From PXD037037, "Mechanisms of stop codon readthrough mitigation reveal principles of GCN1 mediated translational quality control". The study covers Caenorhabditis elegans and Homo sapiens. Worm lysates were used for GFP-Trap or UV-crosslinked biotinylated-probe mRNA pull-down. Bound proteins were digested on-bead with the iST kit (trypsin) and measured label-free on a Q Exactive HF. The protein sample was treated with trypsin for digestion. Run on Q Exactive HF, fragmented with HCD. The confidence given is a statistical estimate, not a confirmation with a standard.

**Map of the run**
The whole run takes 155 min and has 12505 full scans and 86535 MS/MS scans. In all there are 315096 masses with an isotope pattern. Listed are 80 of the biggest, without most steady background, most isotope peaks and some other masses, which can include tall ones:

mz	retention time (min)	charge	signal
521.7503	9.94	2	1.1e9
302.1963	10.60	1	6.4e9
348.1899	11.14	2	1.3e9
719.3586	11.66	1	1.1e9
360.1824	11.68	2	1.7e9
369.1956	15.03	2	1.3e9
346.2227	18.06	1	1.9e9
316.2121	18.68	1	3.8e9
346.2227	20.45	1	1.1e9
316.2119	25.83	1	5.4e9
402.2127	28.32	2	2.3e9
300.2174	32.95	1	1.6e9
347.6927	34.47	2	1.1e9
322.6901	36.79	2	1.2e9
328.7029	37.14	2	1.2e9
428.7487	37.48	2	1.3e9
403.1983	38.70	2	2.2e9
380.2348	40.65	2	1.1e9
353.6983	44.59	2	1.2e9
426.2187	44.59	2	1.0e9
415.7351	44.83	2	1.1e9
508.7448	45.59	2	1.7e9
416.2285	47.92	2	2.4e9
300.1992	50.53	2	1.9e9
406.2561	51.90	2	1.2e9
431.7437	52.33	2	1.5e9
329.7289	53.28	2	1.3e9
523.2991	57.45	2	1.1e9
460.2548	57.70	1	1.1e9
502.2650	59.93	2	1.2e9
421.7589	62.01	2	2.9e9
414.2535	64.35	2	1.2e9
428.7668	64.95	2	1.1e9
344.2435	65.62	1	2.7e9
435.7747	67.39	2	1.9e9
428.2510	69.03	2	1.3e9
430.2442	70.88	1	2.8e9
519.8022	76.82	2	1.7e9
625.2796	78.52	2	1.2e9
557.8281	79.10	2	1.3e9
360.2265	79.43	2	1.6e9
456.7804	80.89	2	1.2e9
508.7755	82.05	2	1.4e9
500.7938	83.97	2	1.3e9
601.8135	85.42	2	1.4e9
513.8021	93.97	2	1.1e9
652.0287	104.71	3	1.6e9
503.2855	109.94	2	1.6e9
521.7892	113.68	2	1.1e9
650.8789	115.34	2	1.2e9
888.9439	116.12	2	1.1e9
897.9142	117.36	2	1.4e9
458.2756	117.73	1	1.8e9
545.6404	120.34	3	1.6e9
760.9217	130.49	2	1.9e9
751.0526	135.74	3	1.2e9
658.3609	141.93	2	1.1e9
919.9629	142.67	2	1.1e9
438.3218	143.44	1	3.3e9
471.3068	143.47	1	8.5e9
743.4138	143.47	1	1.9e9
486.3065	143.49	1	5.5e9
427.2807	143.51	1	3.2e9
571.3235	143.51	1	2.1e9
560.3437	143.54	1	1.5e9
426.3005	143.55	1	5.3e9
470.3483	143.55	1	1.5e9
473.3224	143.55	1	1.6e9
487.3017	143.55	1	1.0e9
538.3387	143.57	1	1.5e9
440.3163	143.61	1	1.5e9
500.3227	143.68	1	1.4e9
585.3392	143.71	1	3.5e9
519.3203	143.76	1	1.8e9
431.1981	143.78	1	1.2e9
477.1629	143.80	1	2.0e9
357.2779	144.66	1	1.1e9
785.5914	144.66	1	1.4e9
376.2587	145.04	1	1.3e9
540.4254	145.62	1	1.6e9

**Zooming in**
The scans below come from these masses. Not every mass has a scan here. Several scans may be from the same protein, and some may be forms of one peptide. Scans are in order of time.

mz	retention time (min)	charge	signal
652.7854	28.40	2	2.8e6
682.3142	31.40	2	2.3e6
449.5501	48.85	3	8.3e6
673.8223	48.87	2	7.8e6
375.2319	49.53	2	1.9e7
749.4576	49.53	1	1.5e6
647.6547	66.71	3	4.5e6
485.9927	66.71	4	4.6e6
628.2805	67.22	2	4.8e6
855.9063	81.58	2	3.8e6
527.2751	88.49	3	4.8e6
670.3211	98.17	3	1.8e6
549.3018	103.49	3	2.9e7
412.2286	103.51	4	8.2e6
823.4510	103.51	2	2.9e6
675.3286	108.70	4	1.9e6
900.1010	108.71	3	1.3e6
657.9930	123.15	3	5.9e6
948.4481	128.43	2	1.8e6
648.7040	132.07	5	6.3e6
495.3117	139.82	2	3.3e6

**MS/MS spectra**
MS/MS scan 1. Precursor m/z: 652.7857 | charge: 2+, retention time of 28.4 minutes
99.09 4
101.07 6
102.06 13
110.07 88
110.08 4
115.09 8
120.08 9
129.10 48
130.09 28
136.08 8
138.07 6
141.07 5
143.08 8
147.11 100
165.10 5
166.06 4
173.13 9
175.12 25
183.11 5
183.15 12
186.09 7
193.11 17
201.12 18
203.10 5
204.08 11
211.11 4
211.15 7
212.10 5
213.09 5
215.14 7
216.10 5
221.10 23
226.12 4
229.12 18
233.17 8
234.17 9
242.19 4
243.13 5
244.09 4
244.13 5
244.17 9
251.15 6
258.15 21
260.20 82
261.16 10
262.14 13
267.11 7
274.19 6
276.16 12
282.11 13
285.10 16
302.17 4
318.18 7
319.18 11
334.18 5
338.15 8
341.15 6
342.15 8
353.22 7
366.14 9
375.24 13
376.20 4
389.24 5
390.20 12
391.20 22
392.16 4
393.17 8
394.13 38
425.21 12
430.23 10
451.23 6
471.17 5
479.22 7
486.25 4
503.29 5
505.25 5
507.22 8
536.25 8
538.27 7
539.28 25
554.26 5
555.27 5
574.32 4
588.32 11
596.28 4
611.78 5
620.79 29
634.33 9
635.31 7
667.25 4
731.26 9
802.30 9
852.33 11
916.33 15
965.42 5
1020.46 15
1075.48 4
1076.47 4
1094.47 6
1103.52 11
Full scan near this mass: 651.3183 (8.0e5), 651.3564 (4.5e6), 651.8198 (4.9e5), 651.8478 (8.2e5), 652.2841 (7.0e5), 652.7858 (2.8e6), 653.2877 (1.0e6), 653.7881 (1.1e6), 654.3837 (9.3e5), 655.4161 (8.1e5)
Proposed peptide: HM(ox)GEMEANLEK
Match confidence: high, 99%
Protein: V-type proton ATPase 116 kDa subunit a 3 (vha-6, G5EGP4)
Peak assignments:
immonium E: 102.06
immonium H: 110.07
y1-H2O: 129.10
y1-NH3: 130.09
y1: 147.11
b2-CH4SO: 221.10
y2-H2O: 258.15
y2: 276.16
b2: 285.10
b6 2+: 366.14
y3: 389.24
b4: 471.17
y4-NH3: 486.25
y4: 503.29
y5: 574.32
b6-CH4SO: 667.25
b6: 731.26
b7: 802.30
b8: 916.33
b9-CH4SO: 965.42
y9: 1020.46
b10-CH4SO: 1094.47
y10-CH4SO: 1103.52

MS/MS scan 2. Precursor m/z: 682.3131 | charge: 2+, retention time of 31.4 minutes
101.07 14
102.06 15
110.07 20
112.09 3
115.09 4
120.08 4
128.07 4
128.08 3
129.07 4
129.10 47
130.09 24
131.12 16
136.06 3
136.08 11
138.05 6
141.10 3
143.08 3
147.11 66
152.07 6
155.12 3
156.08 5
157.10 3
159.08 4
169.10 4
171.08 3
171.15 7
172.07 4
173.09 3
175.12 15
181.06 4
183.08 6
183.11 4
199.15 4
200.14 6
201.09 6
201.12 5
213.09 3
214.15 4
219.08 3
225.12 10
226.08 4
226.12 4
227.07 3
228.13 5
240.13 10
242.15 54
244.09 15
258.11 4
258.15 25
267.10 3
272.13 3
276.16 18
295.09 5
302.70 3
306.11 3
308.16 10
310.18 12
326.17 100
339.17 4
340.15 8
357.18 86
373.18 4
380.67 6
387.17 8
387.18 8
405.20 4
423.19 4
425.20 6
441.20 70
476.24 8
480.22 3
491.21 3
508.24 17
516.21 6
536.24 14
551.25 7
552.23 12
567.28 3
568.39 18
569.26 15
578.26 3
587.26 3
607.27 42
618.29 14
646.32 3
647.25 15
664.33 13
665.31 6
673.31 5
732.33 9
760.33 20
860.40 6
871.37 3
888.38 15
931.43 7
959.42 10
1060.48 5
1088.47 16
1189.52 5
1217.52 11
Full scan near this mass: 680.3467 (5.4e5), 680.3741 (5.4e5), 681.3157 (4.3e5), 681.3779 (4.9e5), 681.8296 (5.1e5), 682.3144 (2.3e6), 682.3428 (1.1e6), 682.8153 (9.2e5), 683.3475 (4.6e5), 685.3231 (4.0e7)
Proposed peptide: RDDEMIQAEEK
Match confidence: high, 99%
Protein: Endophilin-A homolog (unc-57, B1V8A0)
Peak assignments:
immonium Q: 101.07
immonium E: 102.06
immonium R-NH3: 112.09
y1-H2O: 129.10
y1-NH3: 130.09
y1: 147.11
y2-H2O: 258.15
b2: 272.13
y2: 276.16
b6 2+: 380.67
y3-H2O: 387.18
y3: 405.20
y4: 476.24
b8 2+: 480.22
b4: 516.21
y5-NH3: 587.26
b5: 647.25
precursor-H2O 2+: 673.31
a6: 732.33
b6: 760.33
a7: 860.40
b7-NH3: 871.37
b7: 888.38
a8: 931.43
b8: 959.42
b9: 1088.47
y10-H2O: 1189.52
b10: 1217.52

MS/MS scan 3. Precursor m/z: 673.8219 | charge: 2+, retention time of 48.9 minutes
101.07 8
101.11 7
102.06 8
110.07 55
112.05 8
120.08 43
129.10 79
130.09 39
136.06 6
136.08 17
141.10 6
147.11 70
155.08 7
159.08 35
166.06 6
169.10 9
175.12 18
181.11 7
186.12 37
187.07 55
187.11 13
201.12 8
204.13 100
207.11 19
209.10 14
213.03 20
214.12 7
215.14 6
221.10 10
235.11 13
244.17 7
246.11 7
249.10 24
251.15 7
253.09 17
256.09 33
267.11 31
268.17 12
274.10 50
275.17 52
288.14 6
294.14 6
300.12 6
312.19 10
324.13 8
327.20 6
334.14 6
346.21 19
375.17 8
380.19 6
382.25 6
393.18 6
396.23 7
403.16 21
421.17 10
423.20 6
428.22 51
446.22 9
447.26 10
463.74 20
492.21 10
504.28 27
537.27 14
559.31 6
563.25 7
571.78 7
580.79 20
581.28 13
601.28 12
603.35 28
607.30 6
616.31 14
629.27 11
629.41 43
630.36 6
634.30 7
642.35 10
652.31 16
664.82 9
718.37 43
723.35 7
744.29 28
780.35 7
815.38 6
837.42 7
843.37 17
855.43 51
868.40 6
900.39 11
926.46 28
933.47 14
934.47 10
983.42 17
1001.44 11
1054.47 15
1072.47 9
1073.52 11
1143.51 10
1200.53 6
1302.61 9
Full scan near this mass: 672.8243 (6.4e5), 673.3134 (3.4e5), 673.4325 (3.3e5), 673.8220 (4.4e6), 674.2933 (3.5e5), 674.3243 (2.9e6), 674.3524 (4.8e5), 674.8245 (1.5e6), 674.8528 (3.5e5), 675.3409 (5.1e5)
Proposed peptide: DASFAHDVGTAAGK
Match confidence: high, 99%
Protein: V-type proton ATPase 116 kDa subunit a 3 (vha-6, G5EGP4)
Peak assignments:
immonium K: 101.11
immonium H: 110.07
immonium F: 120.08
y1-H2O: 129.10
y1-NH3: 130.09
y1: 147.11
a2: 159.08
internal-AH-CO: 181.11
y2-H2O: 186.12
b2: 187.07
y2-NH3: 187.11
y2: 204.13
internal-SF-CO: 207.11
internal-AH: 209.10
internal-SF: 235.11
a3: 246.11
internal-HD: 253.09
b3-H2O: 256.09
b3: 274.10
y3: 275.17
internal-AHD: 324.13
y4: 346.21
a4: 393.18
b4-H2O: 403.16
b4: 421.17
internal-AHDV: 423.20
y9 2+: 428.22
y5: 447.26
y10 2+: 463.74
b5: 492.21
y6: 504.28
y11 2+: 537.27
b12-H2O 2+: 563.25
y12-H2O 2+: 571.78
y12 2+: 580.79
a6: 601.28
y7: 603.35
y13-H2O 2+: 607.30
y13 2+: 616.31
b6: 629.27
precursor-H2O 2+: 664.82
y8: 718.37
b7: 744.29
y9-H2O: 837.42
b8: 843.37
y9: 855.43
b9: 900.39
y10: 926.46
b10-H2O: 983.42
b10: 1001.44
b11-H2O: 1054.47
b11: 1072.47
b12: 1143.51
b13: 1200.53

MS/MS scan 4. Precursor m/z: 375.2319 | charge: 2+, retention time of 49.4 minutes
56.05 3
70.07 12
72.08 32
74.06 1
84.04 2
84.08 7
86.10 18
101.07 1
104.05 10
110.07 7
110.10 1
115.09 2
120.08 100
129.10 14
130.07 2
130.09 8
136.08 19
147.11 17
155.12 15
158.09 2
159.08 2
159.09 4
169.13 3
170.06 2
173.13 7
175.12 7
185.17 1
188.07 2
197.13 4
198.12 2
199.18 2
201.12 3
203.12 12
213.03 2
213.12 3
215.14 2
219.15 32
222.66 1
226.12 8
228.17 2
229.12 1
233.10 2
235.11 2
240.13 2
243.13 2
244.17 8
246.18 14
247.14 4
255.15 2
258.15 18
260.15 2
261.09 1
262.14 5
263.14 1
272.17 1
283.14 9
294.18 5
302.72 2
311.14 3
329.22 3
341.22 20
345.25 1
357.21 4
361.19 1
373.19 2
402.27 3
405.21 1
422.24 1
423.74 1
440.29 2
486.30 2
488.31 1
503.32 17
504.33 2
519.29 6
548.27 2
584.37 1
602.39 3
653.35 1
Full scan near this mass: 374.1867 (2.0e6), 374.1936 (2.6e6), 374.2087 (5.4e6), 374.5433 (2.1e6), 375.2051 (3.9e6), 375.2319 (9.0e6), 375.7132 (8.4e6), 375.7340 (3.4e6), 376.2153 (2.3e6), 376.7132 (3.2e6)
Proposed peptide: FVTGVVK
Match confidence: high, 99%
Protein: V-type proton ATPase 116 kDa subunit a 3 (vha-6, G5EGP4)
Peak assignments:
immonium V: 72.08
immonium T: 74.06
immonium K-NH3: 84.08
immonium F: 120.08
y1-H2O: 129.10
y1-NH3: 130.09
y1: 147.11
internal-TG: 159.08
internal-VT-CO: 173.13
internal-VT: 201.12
a2: 219.15
y2-H2O: 228.17
internal-VTG-H2O: 240.13
y2: 246.18
b2: 247.14
internal-VTG: 258.15
y3: 345.25
internal-VTGV: 357.21
y4: 402.27
b4: 405.21
y5: 503.32
y6-H2O: 584.37
y6: 602.39

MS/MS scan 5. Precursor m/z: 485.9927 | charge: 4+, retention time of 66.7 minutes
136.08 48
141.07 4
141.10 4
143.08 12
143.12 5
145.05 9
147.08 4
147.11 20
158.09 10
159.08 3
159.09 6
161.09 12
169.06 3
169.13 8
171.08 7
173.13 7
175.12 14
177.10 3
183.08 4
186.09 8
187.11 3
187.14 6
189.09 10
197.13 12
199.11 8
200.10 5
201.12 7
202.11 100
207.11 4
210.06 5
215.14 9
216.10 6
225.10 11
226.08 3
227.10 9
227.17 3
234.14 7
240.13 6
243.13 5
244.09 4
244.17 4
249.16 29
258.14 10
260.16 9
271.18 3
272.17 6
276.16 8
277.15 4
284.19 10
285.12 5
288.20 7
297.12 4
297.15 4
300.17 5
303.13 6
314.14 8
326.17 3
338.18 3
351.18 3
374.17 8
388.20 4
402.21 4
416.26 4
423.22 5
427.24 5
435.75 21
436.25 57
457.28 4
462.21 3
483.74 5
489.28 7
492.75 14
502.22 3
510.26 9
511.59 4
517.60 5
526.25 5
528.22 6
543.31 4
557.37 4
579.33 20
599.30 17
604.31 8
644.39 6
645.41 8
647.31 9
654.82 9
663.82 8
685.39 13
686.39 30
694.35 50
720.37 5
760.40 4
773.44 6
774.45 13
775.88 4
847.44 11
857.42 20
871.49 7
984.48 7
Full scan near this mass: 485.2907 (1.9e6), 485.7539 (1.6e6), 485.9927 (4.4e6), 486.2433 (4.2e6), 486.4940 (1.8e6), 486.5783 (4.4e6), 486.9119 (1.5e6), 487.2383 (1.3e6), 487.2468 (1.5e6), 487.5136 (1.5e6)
Proposed peptide: STNAQLEGGVHSLHSFEK
Match confidence: high, 99%
Protein: Inosine-5'-monophosphate dehydrogenase (T22D1.3, Q9GZH3)
Peak assignments:
y1: 147.11
a2: 161.09
b2-H2O: 171.08
b2: 189.09
internal-EGG-H2O: 226.08
internal-EGG: 244.09
y2-H2O: 258.14
y2: 276.16
b3-H2O: 285.12
b3: 303.13
internal-HSL: 338.18
internal-GGVH: 351.18
b4: 374.17
y3: 423.22
y8-H2O 2+: 483.74
y8 2+: 492.75
b5: 502.22
y4: 510.26
y11 2+: 599.30
y5: 647.31
y12-H2O 2+: 654.82
y12 2+: 663.82
y13 2+: 720.37
y6: 760.40
y14-NH3 2+: 775.88
y7: 847.44
y8: 984.48
Probably co-isolated: VPESPLLSK (2+), giving b2 197.13, y2 234.14, b3 326.17, y5 557.37, y6 644.39, y7 773.44

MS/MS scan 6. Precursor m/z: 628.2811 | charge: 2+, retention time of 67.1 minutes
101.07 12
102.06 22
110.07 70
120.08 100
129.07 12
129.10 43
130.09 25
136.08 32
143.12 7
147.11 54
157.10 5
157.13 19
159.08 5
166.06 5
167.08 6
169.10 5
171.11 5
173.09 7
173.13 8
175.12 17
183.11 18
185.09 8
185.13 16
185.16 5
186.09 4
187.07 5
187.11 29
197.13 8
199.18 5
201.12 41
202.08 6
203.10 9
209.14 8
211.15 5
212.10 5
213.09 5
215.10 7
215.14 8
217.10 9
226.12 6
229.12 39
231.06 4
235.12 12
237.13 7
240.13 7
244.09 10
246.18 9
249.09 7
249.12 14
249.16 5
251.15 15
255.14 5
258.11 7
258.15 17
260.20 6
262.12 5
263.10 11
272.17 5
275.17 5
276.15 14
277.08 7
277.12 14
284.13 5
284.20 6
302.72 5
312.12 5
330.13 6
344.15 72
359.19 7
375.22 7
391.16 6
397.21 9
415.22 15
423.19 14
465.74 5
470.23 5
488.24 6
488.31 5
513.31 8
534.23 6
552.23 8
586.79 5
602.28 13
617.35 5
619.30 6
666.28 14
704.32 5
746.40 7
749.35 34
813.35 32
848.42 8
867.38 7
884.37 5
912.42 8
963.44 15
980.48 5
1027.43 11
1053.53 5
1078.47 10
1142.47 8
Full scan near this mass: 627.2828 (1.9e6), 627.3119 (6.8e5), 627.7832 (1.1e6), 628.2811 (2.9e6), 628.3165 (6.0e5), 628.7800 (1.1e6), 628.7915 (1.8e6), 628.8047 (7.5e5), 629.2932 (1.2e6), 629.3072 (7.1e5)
Proposed peptide: LDDVFNEM(ox)EK
Match confidence: high, 99%
Protein: Endophilin-A homolog (unc-57, B1V8A0)
Peak assignments:
immonium E: 102.06
immonium F: 120.08
y1-H2O: 129.10
y1-NH3: 130.09
y1: 147.11
a2: 201.12
b2: 229.12
y2-H2O: 258.15
y2: 276.15
internal-DDV: 330.13
b3: 344.15
y3-CH4SO: 359.19
internal-FNE: 391.16
y3: 423.19
y4-CH4SO: 488.24
y4-H2O: 534.23
y4: 552.23
y5-CH4SO: 602.28
y5: 666.28
b6: 704.32
y6-CH4SO: 749.35
y6: 813.35
y7-CH4SO: 848.42
y7: 912.42
y8: 1027.43
y9-CH4SO: 1078.47
y9: 1142.47

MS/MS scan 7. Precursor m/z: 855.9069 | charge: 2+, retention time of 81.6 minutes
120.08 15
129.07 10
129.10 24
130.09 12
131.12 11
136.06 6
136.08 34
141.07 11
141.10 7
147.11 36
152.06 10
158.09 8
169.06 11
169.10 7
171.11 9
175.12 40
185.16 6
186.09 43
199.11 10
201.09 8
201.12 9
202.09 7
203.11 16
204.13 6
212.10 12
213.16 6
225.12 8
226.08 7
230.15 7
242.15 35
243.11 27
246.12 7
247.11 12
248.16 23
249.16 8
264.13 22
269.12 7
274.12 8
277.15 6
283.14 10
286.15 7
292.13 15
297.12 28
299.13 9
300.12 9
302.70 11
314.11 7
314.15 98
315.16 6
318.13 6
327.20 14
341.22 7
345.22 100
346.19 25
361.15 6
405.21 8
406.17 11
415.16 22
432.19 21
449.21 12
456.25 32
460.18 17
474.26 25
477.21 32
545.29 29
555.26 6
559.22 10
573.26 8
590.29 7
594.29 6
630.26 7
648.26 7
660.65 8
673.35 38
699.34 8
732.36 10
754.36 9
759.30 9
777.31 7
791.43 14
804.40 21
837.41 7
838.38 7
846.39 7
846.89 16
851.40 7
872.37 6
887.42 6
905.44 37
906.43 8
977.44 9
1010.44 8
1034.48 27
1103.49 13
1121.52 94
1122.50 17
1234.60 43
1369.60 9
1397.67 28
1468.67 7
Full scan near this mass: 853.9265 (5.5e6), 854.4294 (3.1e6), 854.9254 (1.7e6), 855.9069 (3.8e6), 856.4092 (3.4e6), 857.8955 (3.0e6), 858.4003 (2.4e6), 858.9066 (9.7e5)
Proposed peptide: ANQYLSETMGAAEPTK
Match confidence: high, 99%
Protein: Endophilin-A homolog (unc-57, B1V8A0)
Peak assignments:
internal-GA: 129.07
y1-H2O: 129.10
y1-NH3: 130.09
immonium Y: 136.08
y1: 147.11
a2: 158.09
b2-NH3: 169.06
internal-PT-CO: 171.11
b2: 186.09
internal-PT: 199.11
internal-AE: 201.09
internal-LS: 201.12
y2-H2O: 230.15
internal-NQ: 243.11
y2: 248.16
internal-YL-CO: 249.16
internal-QY-CO: 264.13
internal-YL: 277.15
a3: 286.15
internal-QY: 292.13
b3-NH3: 297.12
internal-SET-H2O: 300.12
b3: 314.15
internal-SET: 318.13
y3-H2O: 327.20
y3: 345.22
internal-TMGA: 361.15
internal-NQY: 406.17
a4: 449.21
y4-H2O: 456.25
b4-NH3: 460.18
y4: 474.26
b4: 477.21
y5: 545.29
b5-NH3: 573.26
b5: 590.29
y7: 673.35
y13 2+: 699.34
y14-H2O 2+: 754.36
y8: 804.40
precursor-H2O 2+: 846.89
y9-H2O: 887.42
y9: 905.44
y10: 1034.48
y11-H2O: 1103.49
y11: 1121.52
y12: 1234.60
y13: 1397.67

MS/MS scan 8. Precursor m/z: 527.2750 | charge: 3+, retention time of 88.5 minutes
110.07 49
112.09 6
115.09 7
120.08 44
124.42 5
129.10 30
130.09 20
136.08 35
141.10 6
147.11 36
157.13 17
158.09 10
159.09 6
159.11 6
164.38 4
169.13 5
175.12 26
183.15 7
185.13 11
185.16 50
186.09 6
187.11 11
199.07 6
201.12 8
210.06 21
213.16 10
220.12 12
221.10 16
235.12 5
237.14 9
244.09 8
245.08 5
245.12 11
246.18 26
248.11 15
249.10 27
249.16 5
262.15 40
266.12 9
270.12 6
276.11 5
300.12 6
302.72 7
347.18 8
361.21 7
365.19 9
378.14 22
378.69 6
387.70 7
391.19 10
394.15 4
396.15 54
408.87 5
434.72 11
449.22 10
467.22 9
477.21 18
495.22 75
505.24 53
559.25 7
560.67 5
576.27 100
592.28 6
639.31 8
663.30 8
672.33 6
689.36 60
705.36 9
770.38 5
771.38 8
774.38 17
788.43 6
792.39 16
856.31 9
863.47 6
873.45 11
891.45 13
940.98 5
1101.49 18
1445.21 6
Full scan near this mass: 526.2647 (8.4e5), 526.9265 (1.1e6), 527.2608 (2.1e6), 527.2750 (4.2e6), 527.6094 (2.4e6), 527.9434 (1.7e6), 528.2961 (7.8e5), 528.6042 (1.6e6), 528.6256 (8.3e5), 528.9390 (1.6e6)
Proposed peptide: EEHVPLSVLANESR
Match confidence: high, 99%
Protein: Endophilin-A homolog (unc-57, B1V8A0)
Peak assignments:
immonium H: 110.07
immonium R-NH3: 112.09
internal-LA-CO: 157.13
y1-NH3: 158.09
internal-SV-CO: 159.11
y1: 175.12
internal-LA: 185.13
internal-VL-CO: 185.16
internal-AN: 186.09
internal-SV: 187.11
internal-LS: 201.12
internal-VL: 213.16
internal-HV: 237.14
internal-NE: 244.09
y2-NH3: 245.12
b4 2+: 248.11
y2: 262.15
b3-H2O: 378.14
b7-H2O 2+: 387.70
y3: 391.19
b3: 396.15
a4: 467.22
b4-H2O: 477.21
b4: 495.22
y4: 505.24
y5-NH3: 559.25
y5: 576.27
b5: 592.28
y6-NH3: 672.33
y6: 689.36
b6: 705.36
b7-H2O: 774.38
y7: 788.43
b7: 792.39
b8-H2O: 873.45
b8: 891.45

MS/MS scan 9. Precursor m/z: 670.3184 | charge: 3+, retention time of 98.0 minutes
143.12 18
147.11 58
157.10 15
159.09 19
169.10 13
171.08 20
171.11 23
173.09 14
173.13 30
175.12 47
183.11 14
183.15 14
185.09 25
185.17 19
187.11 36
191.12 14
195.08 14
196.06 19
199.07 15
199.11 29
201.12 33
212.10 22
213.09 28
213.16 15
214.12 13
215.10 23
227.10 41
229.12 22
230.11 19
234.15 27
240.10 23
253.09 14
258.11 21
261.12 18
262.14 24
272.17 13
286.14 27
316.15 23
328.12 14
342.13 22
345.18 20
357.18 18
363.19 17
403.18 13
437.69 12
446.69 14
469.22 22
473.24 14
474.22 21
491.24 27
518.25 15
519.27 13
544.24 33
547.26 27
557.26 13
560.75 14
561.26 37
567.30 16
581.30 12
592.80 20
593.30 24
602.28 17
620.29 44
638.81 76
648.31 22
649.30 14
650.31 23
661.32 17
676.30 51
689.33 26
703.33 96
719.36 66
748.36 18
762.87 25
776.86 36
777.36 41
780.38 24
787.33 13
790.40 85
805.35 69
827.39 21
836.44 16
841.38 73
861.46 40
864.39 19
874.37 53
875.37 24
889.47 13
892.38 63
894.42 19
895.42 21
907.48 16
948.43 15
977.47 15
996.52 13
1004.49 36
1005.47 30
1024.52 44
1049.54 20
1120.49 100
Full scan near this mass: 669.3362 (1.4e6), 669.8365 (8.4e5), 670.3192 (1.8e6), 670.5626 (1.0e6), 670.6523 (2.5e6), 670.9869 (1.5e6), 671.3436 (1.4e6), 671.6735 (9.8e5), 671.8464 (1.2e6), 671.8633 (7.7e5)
Proposed peptide: RENFEESIDVAVEQESK
Match confidence: fairly high, 90%
Protein: beta-N-acetylhexosaminidase (hex-2, G5EFL1)
Peak assignments:
y1: 147.11
y3-H2O 2+: 173.09
y2: 234.15
internal-DVA: 286.14
internal-SID: 316.15
y3-H2O: 345.18
internal-VEQ: 357.18
y3: 363.19
b6 2+: 403.18
b7-H2O 2+: 437.69
b7 2+: 446.69
y4-H2O: 473.24
y4-NH3: 474.22
y4: 491.24
a4: 519.27
b4: 547.26
b9 2+: 560.75
y5-H2O: 602.28
y5: 620.29
a5: 648.31
b5: 676.30
y6: 719.36
a6: 777.36
b6-H2O: 787.33
y7: 790.40
b6: 805.35
a7: 864.39
b7-H2O: 874.37
y8: 889.47
b7: 892.38
a8: 977.47
y9: 1004.49
b8: 1005.47
b9: 1120.49

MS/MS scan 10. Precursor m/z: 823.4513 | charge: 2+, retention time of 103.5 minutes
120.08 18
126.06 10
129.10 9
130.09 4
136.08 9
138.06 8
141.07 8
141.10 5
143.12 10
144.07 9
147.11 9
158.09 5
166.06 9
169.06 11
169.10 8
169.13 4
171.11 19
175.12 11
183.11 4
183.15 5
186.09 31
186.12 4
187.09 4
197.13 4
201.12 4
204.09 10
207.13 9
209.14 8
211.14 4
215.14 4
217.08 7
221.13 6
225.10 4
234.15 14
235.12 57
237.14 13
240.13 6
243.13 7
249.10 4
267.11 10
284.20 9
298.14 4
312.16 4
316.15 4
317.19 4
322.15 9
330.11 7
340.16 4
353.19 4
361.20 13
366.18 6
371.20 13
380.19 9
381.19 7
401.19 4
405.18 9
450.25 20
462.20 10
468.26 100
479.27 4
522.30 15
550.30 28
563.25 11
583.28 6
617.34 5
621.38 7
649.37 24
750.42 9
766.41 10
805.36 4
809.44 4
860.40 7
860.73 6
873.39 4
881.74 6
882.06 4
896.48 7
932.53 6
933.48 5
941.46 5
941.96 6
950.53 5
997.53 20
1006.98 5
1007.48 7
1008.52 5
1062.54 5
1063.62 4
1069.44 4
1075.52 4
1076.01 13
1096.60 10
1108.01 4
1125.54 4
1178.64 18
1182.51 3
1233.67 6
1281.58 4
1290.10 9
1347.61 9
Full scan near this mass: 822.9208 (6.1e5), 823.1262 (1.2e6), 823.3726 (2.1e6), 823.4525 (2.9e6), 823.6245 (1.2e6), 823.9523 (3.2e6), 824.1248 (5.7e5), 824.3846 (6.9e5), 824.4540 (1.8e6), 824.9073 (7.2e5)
Proposed peptide: AVLEHVTSLLDPHSK
Match confidence: high, 99%
Protein: V-type proton ATPase 116 kDa subunit a 3 (vha-6, G5EGP4)
Peak assignments:
y1-H2O: 129.10
y1-NH3: 130.09
a2: 143.12
y1: 147.11
b2: 171.11
y2: 234.15
b3: 284.20
internal-PHS: 322.15
y3-H2O: 353.19
internal-EHV: 366.18
y3: 371.20
internal-LEH: 380.19
y4-H2O: 450.25
y4: 468.26
a5: 522.30
b5: 550.30
y5: 583.28
y11 2+: 617.34
a6: 621.38
b6: 649.37
b7: 750.42
y7: 809.44
y8: 896.48
b9-H2O: 932.53
b9: 950.53
y9: 997.53
b10: 1063.62
y10: 1096.60
b11: 1178.64
y11: 1233.67

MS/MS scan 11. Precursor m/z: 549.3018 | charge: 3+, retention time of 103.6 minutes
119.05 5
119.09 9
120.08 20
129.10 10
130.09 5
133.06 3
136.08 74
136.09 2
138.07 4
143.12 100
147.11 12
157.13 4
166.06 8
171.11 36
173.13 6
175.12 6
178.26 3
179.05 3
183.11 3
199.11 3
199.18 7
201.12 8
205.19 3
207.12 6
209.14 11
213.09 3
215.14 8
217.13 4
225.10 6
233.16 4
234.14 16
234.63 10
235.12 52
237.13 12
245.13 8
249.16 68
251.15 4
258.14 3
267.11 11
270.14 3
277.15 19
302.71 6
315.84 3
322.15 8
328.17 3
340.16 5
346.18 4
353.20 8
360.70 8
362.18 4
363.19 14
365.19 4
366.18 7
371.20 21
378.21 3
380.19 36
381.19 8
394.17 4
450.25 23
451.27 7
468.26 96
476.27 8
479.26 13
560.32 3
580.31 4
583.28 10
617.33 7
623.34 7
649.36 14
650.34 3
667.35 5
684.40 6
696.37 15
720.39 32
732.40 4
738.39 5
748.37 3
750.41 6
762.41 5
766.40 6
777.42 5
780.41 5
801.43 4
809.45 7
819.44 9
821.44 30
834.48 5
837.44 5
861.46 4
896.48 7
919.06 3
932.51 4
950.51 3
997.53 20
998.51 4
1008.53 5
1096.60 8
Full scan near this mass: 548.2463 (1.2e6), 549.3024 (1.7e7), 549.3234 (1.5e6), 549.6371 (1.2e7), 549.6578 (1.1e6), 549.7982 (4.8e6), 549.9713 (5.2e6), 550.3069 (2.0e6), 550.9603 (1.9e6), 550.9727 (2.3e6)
Same neutral mass as scan 10, in a different charge state and at about the same time. Shared peaks include that scan's y3, y4, y5, y7, y8, y9, y10 and y11 2+.
Proposed peptide: AVLEHVTSLLDPHSK
Match confidence: high, 99%
Protein: V-type proton ATPase 116 kDa subunit a 3 (vha-6, G5EGP4)
Peak assignments:
y1-H2O: 129.10
y1-NH3: 130.09
a2: 143.12
y1: 147.11
b2: 171.11
y2: 234.14
y4 2+: 234.63
internal-PHS: 322.15
y3-H2O: 353.20
internal-LEH-H2O: 362.18
internal-EHV: 366.18
y3: 371.20
internal-LEH: 380.19
y4-H2O: 450.25
y4: 468.26
internal-VLEH: 479.26
y5: 583.28
y11 2+: 617.33
b6: 649.36
y6: 696.37
b7-H2O: 732.40
y13 2+: 738.39
b7: 750.41
y7: 809.45
b8-H2O: 819.44
b8: 837.44
y8: 896.48
b9-H2O: 932.51
y9: 997.53
y10: 1096.60
Probably co-isolated: YITPFLSEK (2+), giving b2 277.15, y3 363.19, y4 476.27, y5 623.34, y6 720.39, y7 821.44

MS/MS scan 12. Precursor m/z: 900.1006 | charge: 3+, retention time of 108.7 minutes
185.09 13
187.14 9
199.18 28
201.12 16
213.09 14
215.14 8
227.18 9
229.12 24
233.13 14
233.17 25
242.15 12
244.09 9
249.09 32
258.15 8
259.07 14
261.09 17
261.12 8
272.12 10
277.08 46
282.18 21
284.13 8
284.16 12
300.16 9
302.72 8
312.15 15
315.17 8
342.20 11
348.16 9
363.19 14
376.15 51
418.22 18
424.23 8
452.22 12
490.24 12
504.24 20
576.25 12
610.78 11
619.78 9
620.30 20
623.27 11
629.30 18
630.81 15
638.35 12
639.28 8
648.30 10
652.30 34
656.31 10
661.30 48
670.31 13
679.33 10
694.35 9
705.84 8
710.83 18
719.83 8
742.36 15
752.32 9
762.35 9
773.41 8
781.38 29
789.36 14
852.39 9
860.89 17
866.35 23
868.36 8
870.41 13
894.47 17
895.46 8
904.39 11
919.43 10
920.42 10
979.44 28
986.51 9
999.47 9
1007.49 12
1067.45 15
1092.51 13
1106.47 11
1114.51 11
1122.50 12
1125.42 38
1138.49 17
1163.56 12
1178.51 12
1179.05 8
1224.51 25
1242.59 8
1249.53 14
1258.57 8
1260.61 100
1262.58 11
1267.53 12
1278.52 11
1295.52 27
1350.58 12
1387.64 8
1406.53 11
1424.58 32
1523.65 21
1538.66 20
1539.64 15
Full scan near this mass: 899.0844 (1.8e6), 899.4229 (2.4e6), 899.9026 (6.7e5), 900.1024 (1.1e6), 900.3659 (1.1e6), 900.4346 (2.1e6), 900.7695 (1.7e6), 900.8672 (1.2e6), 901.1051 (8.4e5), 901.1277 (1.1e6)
Proposed peptide: NSLHM(ox)GTIHSGSTVPAILNEMETDK
Match confidence: high, 99%
Protein: V-type proton ATPase 116 kDa subunit a 3 (vha-6, G5EGP4)
Peak assignments:
internal-PAI: 282.18
b3: 315.17
y3: 363.19
a4: 424.23
b4: 452.22
b9 2+: 504.24
b12-H2O 2+: 610.78
b12 2+: 619.78
y5: 623.27
y11 2+: 630.81
b13-H2O 2+: 661.30
b13 2+: 670.31
b14-H2O 2+: 710.83
b14 2+: 719.83
y6: 752.32
b8-H2O: 852.39
y7: 866.35
b8: 870.41
y8: 979.44
b9: 1007.49
y9: 1092.51
y10: 1163.56
y11-H2O: 1242.59
y11: 1260.61

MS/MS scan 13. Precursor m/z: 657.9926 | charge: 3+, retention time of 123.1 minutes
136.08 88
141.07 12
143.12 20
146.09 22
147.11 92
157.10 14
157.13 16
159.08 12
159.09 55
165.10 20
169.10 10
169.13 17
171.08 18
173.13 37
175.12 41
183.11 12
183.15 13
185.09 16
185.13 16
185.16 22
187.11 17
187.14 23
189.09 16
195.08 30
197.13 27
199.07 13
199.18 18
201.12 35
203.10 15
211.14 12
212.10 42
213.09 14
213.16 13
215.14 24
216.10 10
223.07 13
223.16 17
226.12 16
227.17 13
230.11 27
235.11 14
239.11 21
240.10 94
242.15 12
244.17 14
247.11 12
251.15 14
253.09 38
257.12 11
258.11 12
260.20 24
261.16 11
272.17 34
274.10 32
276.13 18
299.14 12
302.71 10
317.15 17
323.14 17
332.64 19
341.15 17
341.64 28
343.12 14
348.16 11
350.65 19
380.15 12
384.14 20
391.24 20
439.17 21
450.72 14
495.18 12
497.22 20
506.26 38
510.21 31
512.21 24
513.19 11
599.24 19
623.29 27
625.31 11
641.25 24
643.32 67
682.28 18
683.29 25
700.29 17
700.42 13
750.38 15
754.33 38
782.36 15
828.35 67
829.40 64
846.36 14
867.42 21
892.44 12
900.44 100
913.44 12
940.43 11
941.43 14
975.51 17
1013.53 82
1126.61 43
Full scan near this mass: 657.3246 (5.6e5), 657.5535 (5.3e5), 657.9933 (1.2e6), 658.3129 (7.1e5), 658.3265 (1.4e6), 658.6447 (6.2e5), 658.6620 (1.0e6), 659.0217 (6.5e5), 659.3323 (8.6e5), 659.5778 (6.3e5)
Proposed peptide: QQTGDSTQILAWHDMLK
Match confidence: high, 99%
Protein: beta-N-acetylhexosaminidase (hex-2, G5EFL1)
Peak assignments:
y1: 147.11
immonium W: 159.09
b2-H2O: 239.11
b2-NH3: 240.10
b2: 257.12
y2: 260.20
internal-TGD: 274.10
internal-STQ-H2O: 299.14
internal-STQ: 317.15
b3-NH3: 341.15
internal-HDM: 384.14
y3: 391.24
internal-WHD: 439.17
y7 2+: 450.72
internal-HDML: 497.22
y4: 506.26
internal-AWHD: 510.21
b5-H2O: 512.21
b5-NH3: 513.19
b6-H2O: 599.24
y5-H2O: 625.31
y5: 643.32
b7-H2O: 700.29
b14-H2O 2+: 782.36
b8-H2O: 828.35
y6: 829.40
b8: 846.36
y7: 900.44
b9-H2O: 941.43
y8: 1013.53
y9: 1126.61

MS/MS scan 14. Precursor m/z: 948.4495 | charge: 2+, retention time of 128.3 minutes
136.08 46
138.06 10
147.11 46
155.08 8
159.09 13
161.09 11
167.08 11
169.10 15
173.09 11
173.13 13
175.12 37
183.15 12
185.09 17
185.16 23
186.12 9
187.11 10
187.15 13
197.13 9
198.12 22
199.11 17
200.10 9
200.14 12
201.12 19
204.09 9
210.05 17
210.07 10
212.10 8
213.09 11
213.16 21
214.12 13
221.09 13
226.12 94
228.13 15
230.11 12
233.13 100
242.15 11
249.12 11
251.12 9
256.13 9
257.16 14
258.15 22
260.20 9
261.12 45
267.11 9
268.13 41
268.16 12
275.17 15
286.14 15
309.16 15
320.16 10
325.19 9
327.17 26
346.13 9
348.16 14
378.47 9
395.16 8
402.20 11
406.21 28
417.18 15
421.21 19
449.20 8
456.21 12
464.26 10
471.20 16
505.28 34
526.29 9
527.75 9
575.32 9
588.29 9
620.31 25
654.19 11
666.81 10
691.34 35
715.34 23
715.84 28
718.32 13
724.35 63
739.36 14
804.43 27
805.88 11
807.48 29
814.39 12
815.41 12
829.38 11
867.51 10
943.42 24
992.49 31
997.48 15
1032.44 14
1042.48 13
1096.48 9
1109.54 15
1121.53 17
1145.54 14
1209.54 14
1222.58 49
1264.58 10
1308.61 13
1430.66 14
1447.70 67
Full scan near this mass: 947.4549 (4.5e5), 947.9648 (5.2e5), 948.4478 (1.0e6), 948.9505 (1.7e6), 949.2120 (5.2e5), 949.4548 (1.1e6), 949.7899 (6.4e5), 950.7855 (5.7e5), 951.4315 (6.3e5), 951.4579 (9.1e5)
Proposed peptide: TSPYPQTEGMLADVMQK
Match confidence: high, 99%
Protein: Endophilin-A homolog (unc-57, B1V8A0)
Peak assignments:
immonium Y: 136.08
y1: 147.11
a2: 161.09
y2-H2O: 257.16
a3: 258.15
b3-H2O: 268.13
y2: 275.17
b3: 286.14
internal-PQT-H2O: 309.16
internal-PQT: 327.17
internal-SPY: 348.16
y3: 406.21
internal-ADVM: 417.18
a4: 421.21
b4: 449.20
internal-PQTE: 456.21
y4: 505.28
y5: 620.31
y12-H2O 2+: 666.81
y6: 691.34
y13-H2O 2+: 715.34
y13-NH3 2+: 715.84
y13 2+: 724.35
y7: 804.43
y14 2+: 805.88
b9-H2O: 943.42
y9: 992.49
y10: 1121.53
y11: 1222.58
y13-NH3: 1430.66
y13: 1447.70

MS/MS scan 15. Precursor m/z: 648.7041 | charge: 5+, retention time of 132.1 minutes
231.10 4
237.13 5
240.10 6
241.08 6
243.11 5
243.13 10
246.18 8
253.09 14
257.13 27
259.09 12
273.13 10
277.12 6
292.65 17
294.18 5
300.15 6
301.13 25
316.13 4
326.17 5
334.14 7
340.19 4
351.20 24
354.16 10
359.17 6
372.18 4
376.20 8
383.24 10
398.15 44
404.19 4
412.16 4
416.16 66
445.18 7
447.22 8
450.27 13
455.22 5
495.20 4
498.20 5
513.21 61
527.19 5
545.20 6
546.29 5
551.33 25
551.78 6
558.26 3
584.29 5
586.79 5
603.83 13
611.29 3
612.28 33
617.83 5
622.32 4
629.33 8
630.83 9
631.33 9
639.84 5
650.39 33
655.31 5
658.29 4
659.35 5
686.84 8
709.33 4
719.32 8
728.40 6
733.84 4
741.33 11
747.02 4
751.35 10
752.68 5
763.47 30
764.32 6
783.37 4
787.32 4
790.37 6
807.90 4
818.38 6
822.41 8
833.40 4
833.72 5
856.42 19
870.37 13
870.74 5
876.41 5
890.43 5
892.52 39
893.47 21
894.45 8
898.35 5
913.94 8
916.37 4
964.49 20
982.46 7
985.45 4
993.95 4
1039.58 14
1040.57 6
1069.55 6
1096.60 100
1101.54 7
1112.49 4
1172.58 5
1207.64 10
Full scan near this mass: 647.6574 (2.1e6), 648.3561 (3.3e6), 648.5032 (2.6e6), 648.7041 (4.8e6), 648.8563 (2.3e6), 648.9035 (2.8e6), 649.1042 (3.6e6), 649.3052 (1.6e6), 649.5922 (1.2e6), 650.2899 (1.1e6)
Proposed peptide: unknown

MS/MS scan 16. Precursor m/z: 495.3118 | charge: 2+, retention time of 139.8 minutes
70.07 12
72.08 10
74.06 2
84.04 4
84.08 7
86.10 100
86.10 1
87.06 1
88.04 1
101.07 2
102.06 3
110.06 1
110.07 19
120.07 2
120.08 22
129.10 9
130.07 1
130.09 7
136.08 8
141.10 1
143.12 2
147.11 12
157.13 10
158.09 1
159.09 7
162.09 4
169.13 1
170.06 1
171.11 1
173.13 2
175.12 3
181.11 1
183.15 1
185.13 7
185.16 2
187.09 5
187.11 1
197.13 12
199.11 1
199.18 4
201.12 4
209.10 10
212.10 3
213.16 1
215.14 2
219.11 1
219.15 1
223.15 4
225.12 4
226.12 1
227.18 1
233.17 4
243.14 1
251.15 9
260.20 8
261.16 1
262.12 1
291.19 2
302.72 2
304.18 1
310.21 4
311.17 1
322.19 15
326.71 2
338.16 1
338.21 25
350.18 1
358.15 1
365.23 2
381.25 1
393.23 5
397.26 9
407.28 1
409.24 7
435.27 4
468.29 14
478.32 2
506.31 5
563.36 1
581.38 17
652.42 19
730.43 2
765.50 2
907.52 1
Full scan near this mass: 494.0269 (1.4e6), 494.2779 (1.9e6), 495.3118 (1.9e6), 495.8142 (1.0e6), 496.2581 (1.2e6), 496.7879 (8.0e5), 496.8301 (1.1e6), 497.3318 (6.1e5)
Proposed peptide: (pyro)-QLLALAHLK
Match confidence: high, 99%
Protein: beta-N-acetylhexosaminidase (hex-2, G5EFL1)
Peak assignments:
a1: 84.04
immonium K-NH3: 84.08
immonium L/I: 86.10
immonium Q: 101.07
immonium H: 110.07
y1-H2O: 129.10
y1-NH3: 130.09
y1: 147.11
internal-LA-CO: 157.13
internal-AH-CO: 181.11
internal-LA: 185.13
a2: 197.13
internal-LL-CO: 199.18
internal-AH: 209.10
internal-HL-CO: 223.15
b2: 225.12
internal-LL: 227.18
internal-HL: 251.15
y2: 260.20
y5 2+: 291.19
a3: 310.21
internal-LAH: 322.19
y6 2+: 326.71
b3: 338.21
a4: 381.25
internal-ALAH: 393.23
y3: 397.26
b4: 409.24
internal-LAHL: 435.27
y4: 468.29
y5: 581.38
y6: 652.42
b7: 730.43
y7: 765.50

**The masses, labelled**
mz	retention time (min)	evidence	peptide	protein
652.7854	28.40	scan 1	HM(ox)GEMEANLEK	vha-6
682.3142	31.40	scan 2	RDDEMIQAEEK	unc-57
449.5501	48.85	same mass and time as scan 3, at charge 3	DASFAHDVGTAAGK	vha-6
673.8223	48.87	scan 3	DASFAHDVGTAAGK	vha-6
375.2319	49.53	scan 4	FVTGVVK	vha-6
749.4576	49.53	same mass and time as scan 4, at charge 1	FVTGVVK	vha-6
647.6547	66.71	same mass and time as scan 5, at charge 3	STNAQLEGGVHSLHSFEK	T22D1.3
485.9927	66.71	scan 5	STNAQLEGGVHSLHSFEK	T22D1.3
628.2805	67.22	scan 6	LDDVFNEM(ox)EK	unc-57
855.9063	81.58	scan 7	ANQYLSETMGAAEPTK	unc-57
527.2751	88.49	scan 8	EEHVPLSVLANESR	unc-57
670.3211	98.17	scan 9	RENFEESIDVAVEQESK	hex-2
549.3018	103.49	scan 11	AVLEHVTSLLDPHSK	vha-6
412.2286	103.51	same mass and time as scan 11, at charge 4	AVLEHVTSLLDPHSK	vha-6
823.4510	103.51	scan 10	AVLEHVTSLLDPHSK	vha-6
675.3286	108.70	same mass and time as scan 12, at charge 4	NSLHM(ox)GTIHSGSTVPAILNEMETDK	vha-6
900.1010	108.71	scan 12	NSLHM(ox)GTIHSGSTVPAILNEMETDK	vha-6
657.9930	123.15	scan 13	QQTGDSTQILAWHDMLK	hex-2
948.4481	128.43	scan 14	TSPYPQTEGMLADVMQK	unc-57
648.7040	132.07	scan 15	no label	-
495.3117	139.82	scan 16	(pyro)-QLLALAHLK	hex-2

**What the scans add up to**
- Scans 1, 3, 4, 10, 11 and 12: 5 peptides of V-type proton ATPase 116 kDa subunit a 3 (vha-6, G5EGP4). These scans cover residues 93-103, 130-144, 182-188, 346-370 and 648-661 of its 865 residues.
- Scans 2, 6, 7, 8 and 14: 5 peptides of Endophilin-A homolog (unc-57, B1V8A0). These scans cover residues 13-38, 83-99, 177-187 and 251-264 of its 381 residues.
- Scans 9, 13 and 16: 3 peptides of beta-N-acetylhexosaminidase (hex-2, G5EFL1). These scans cover residues 61-77, 279-287 and 295-311 of its 596 residues.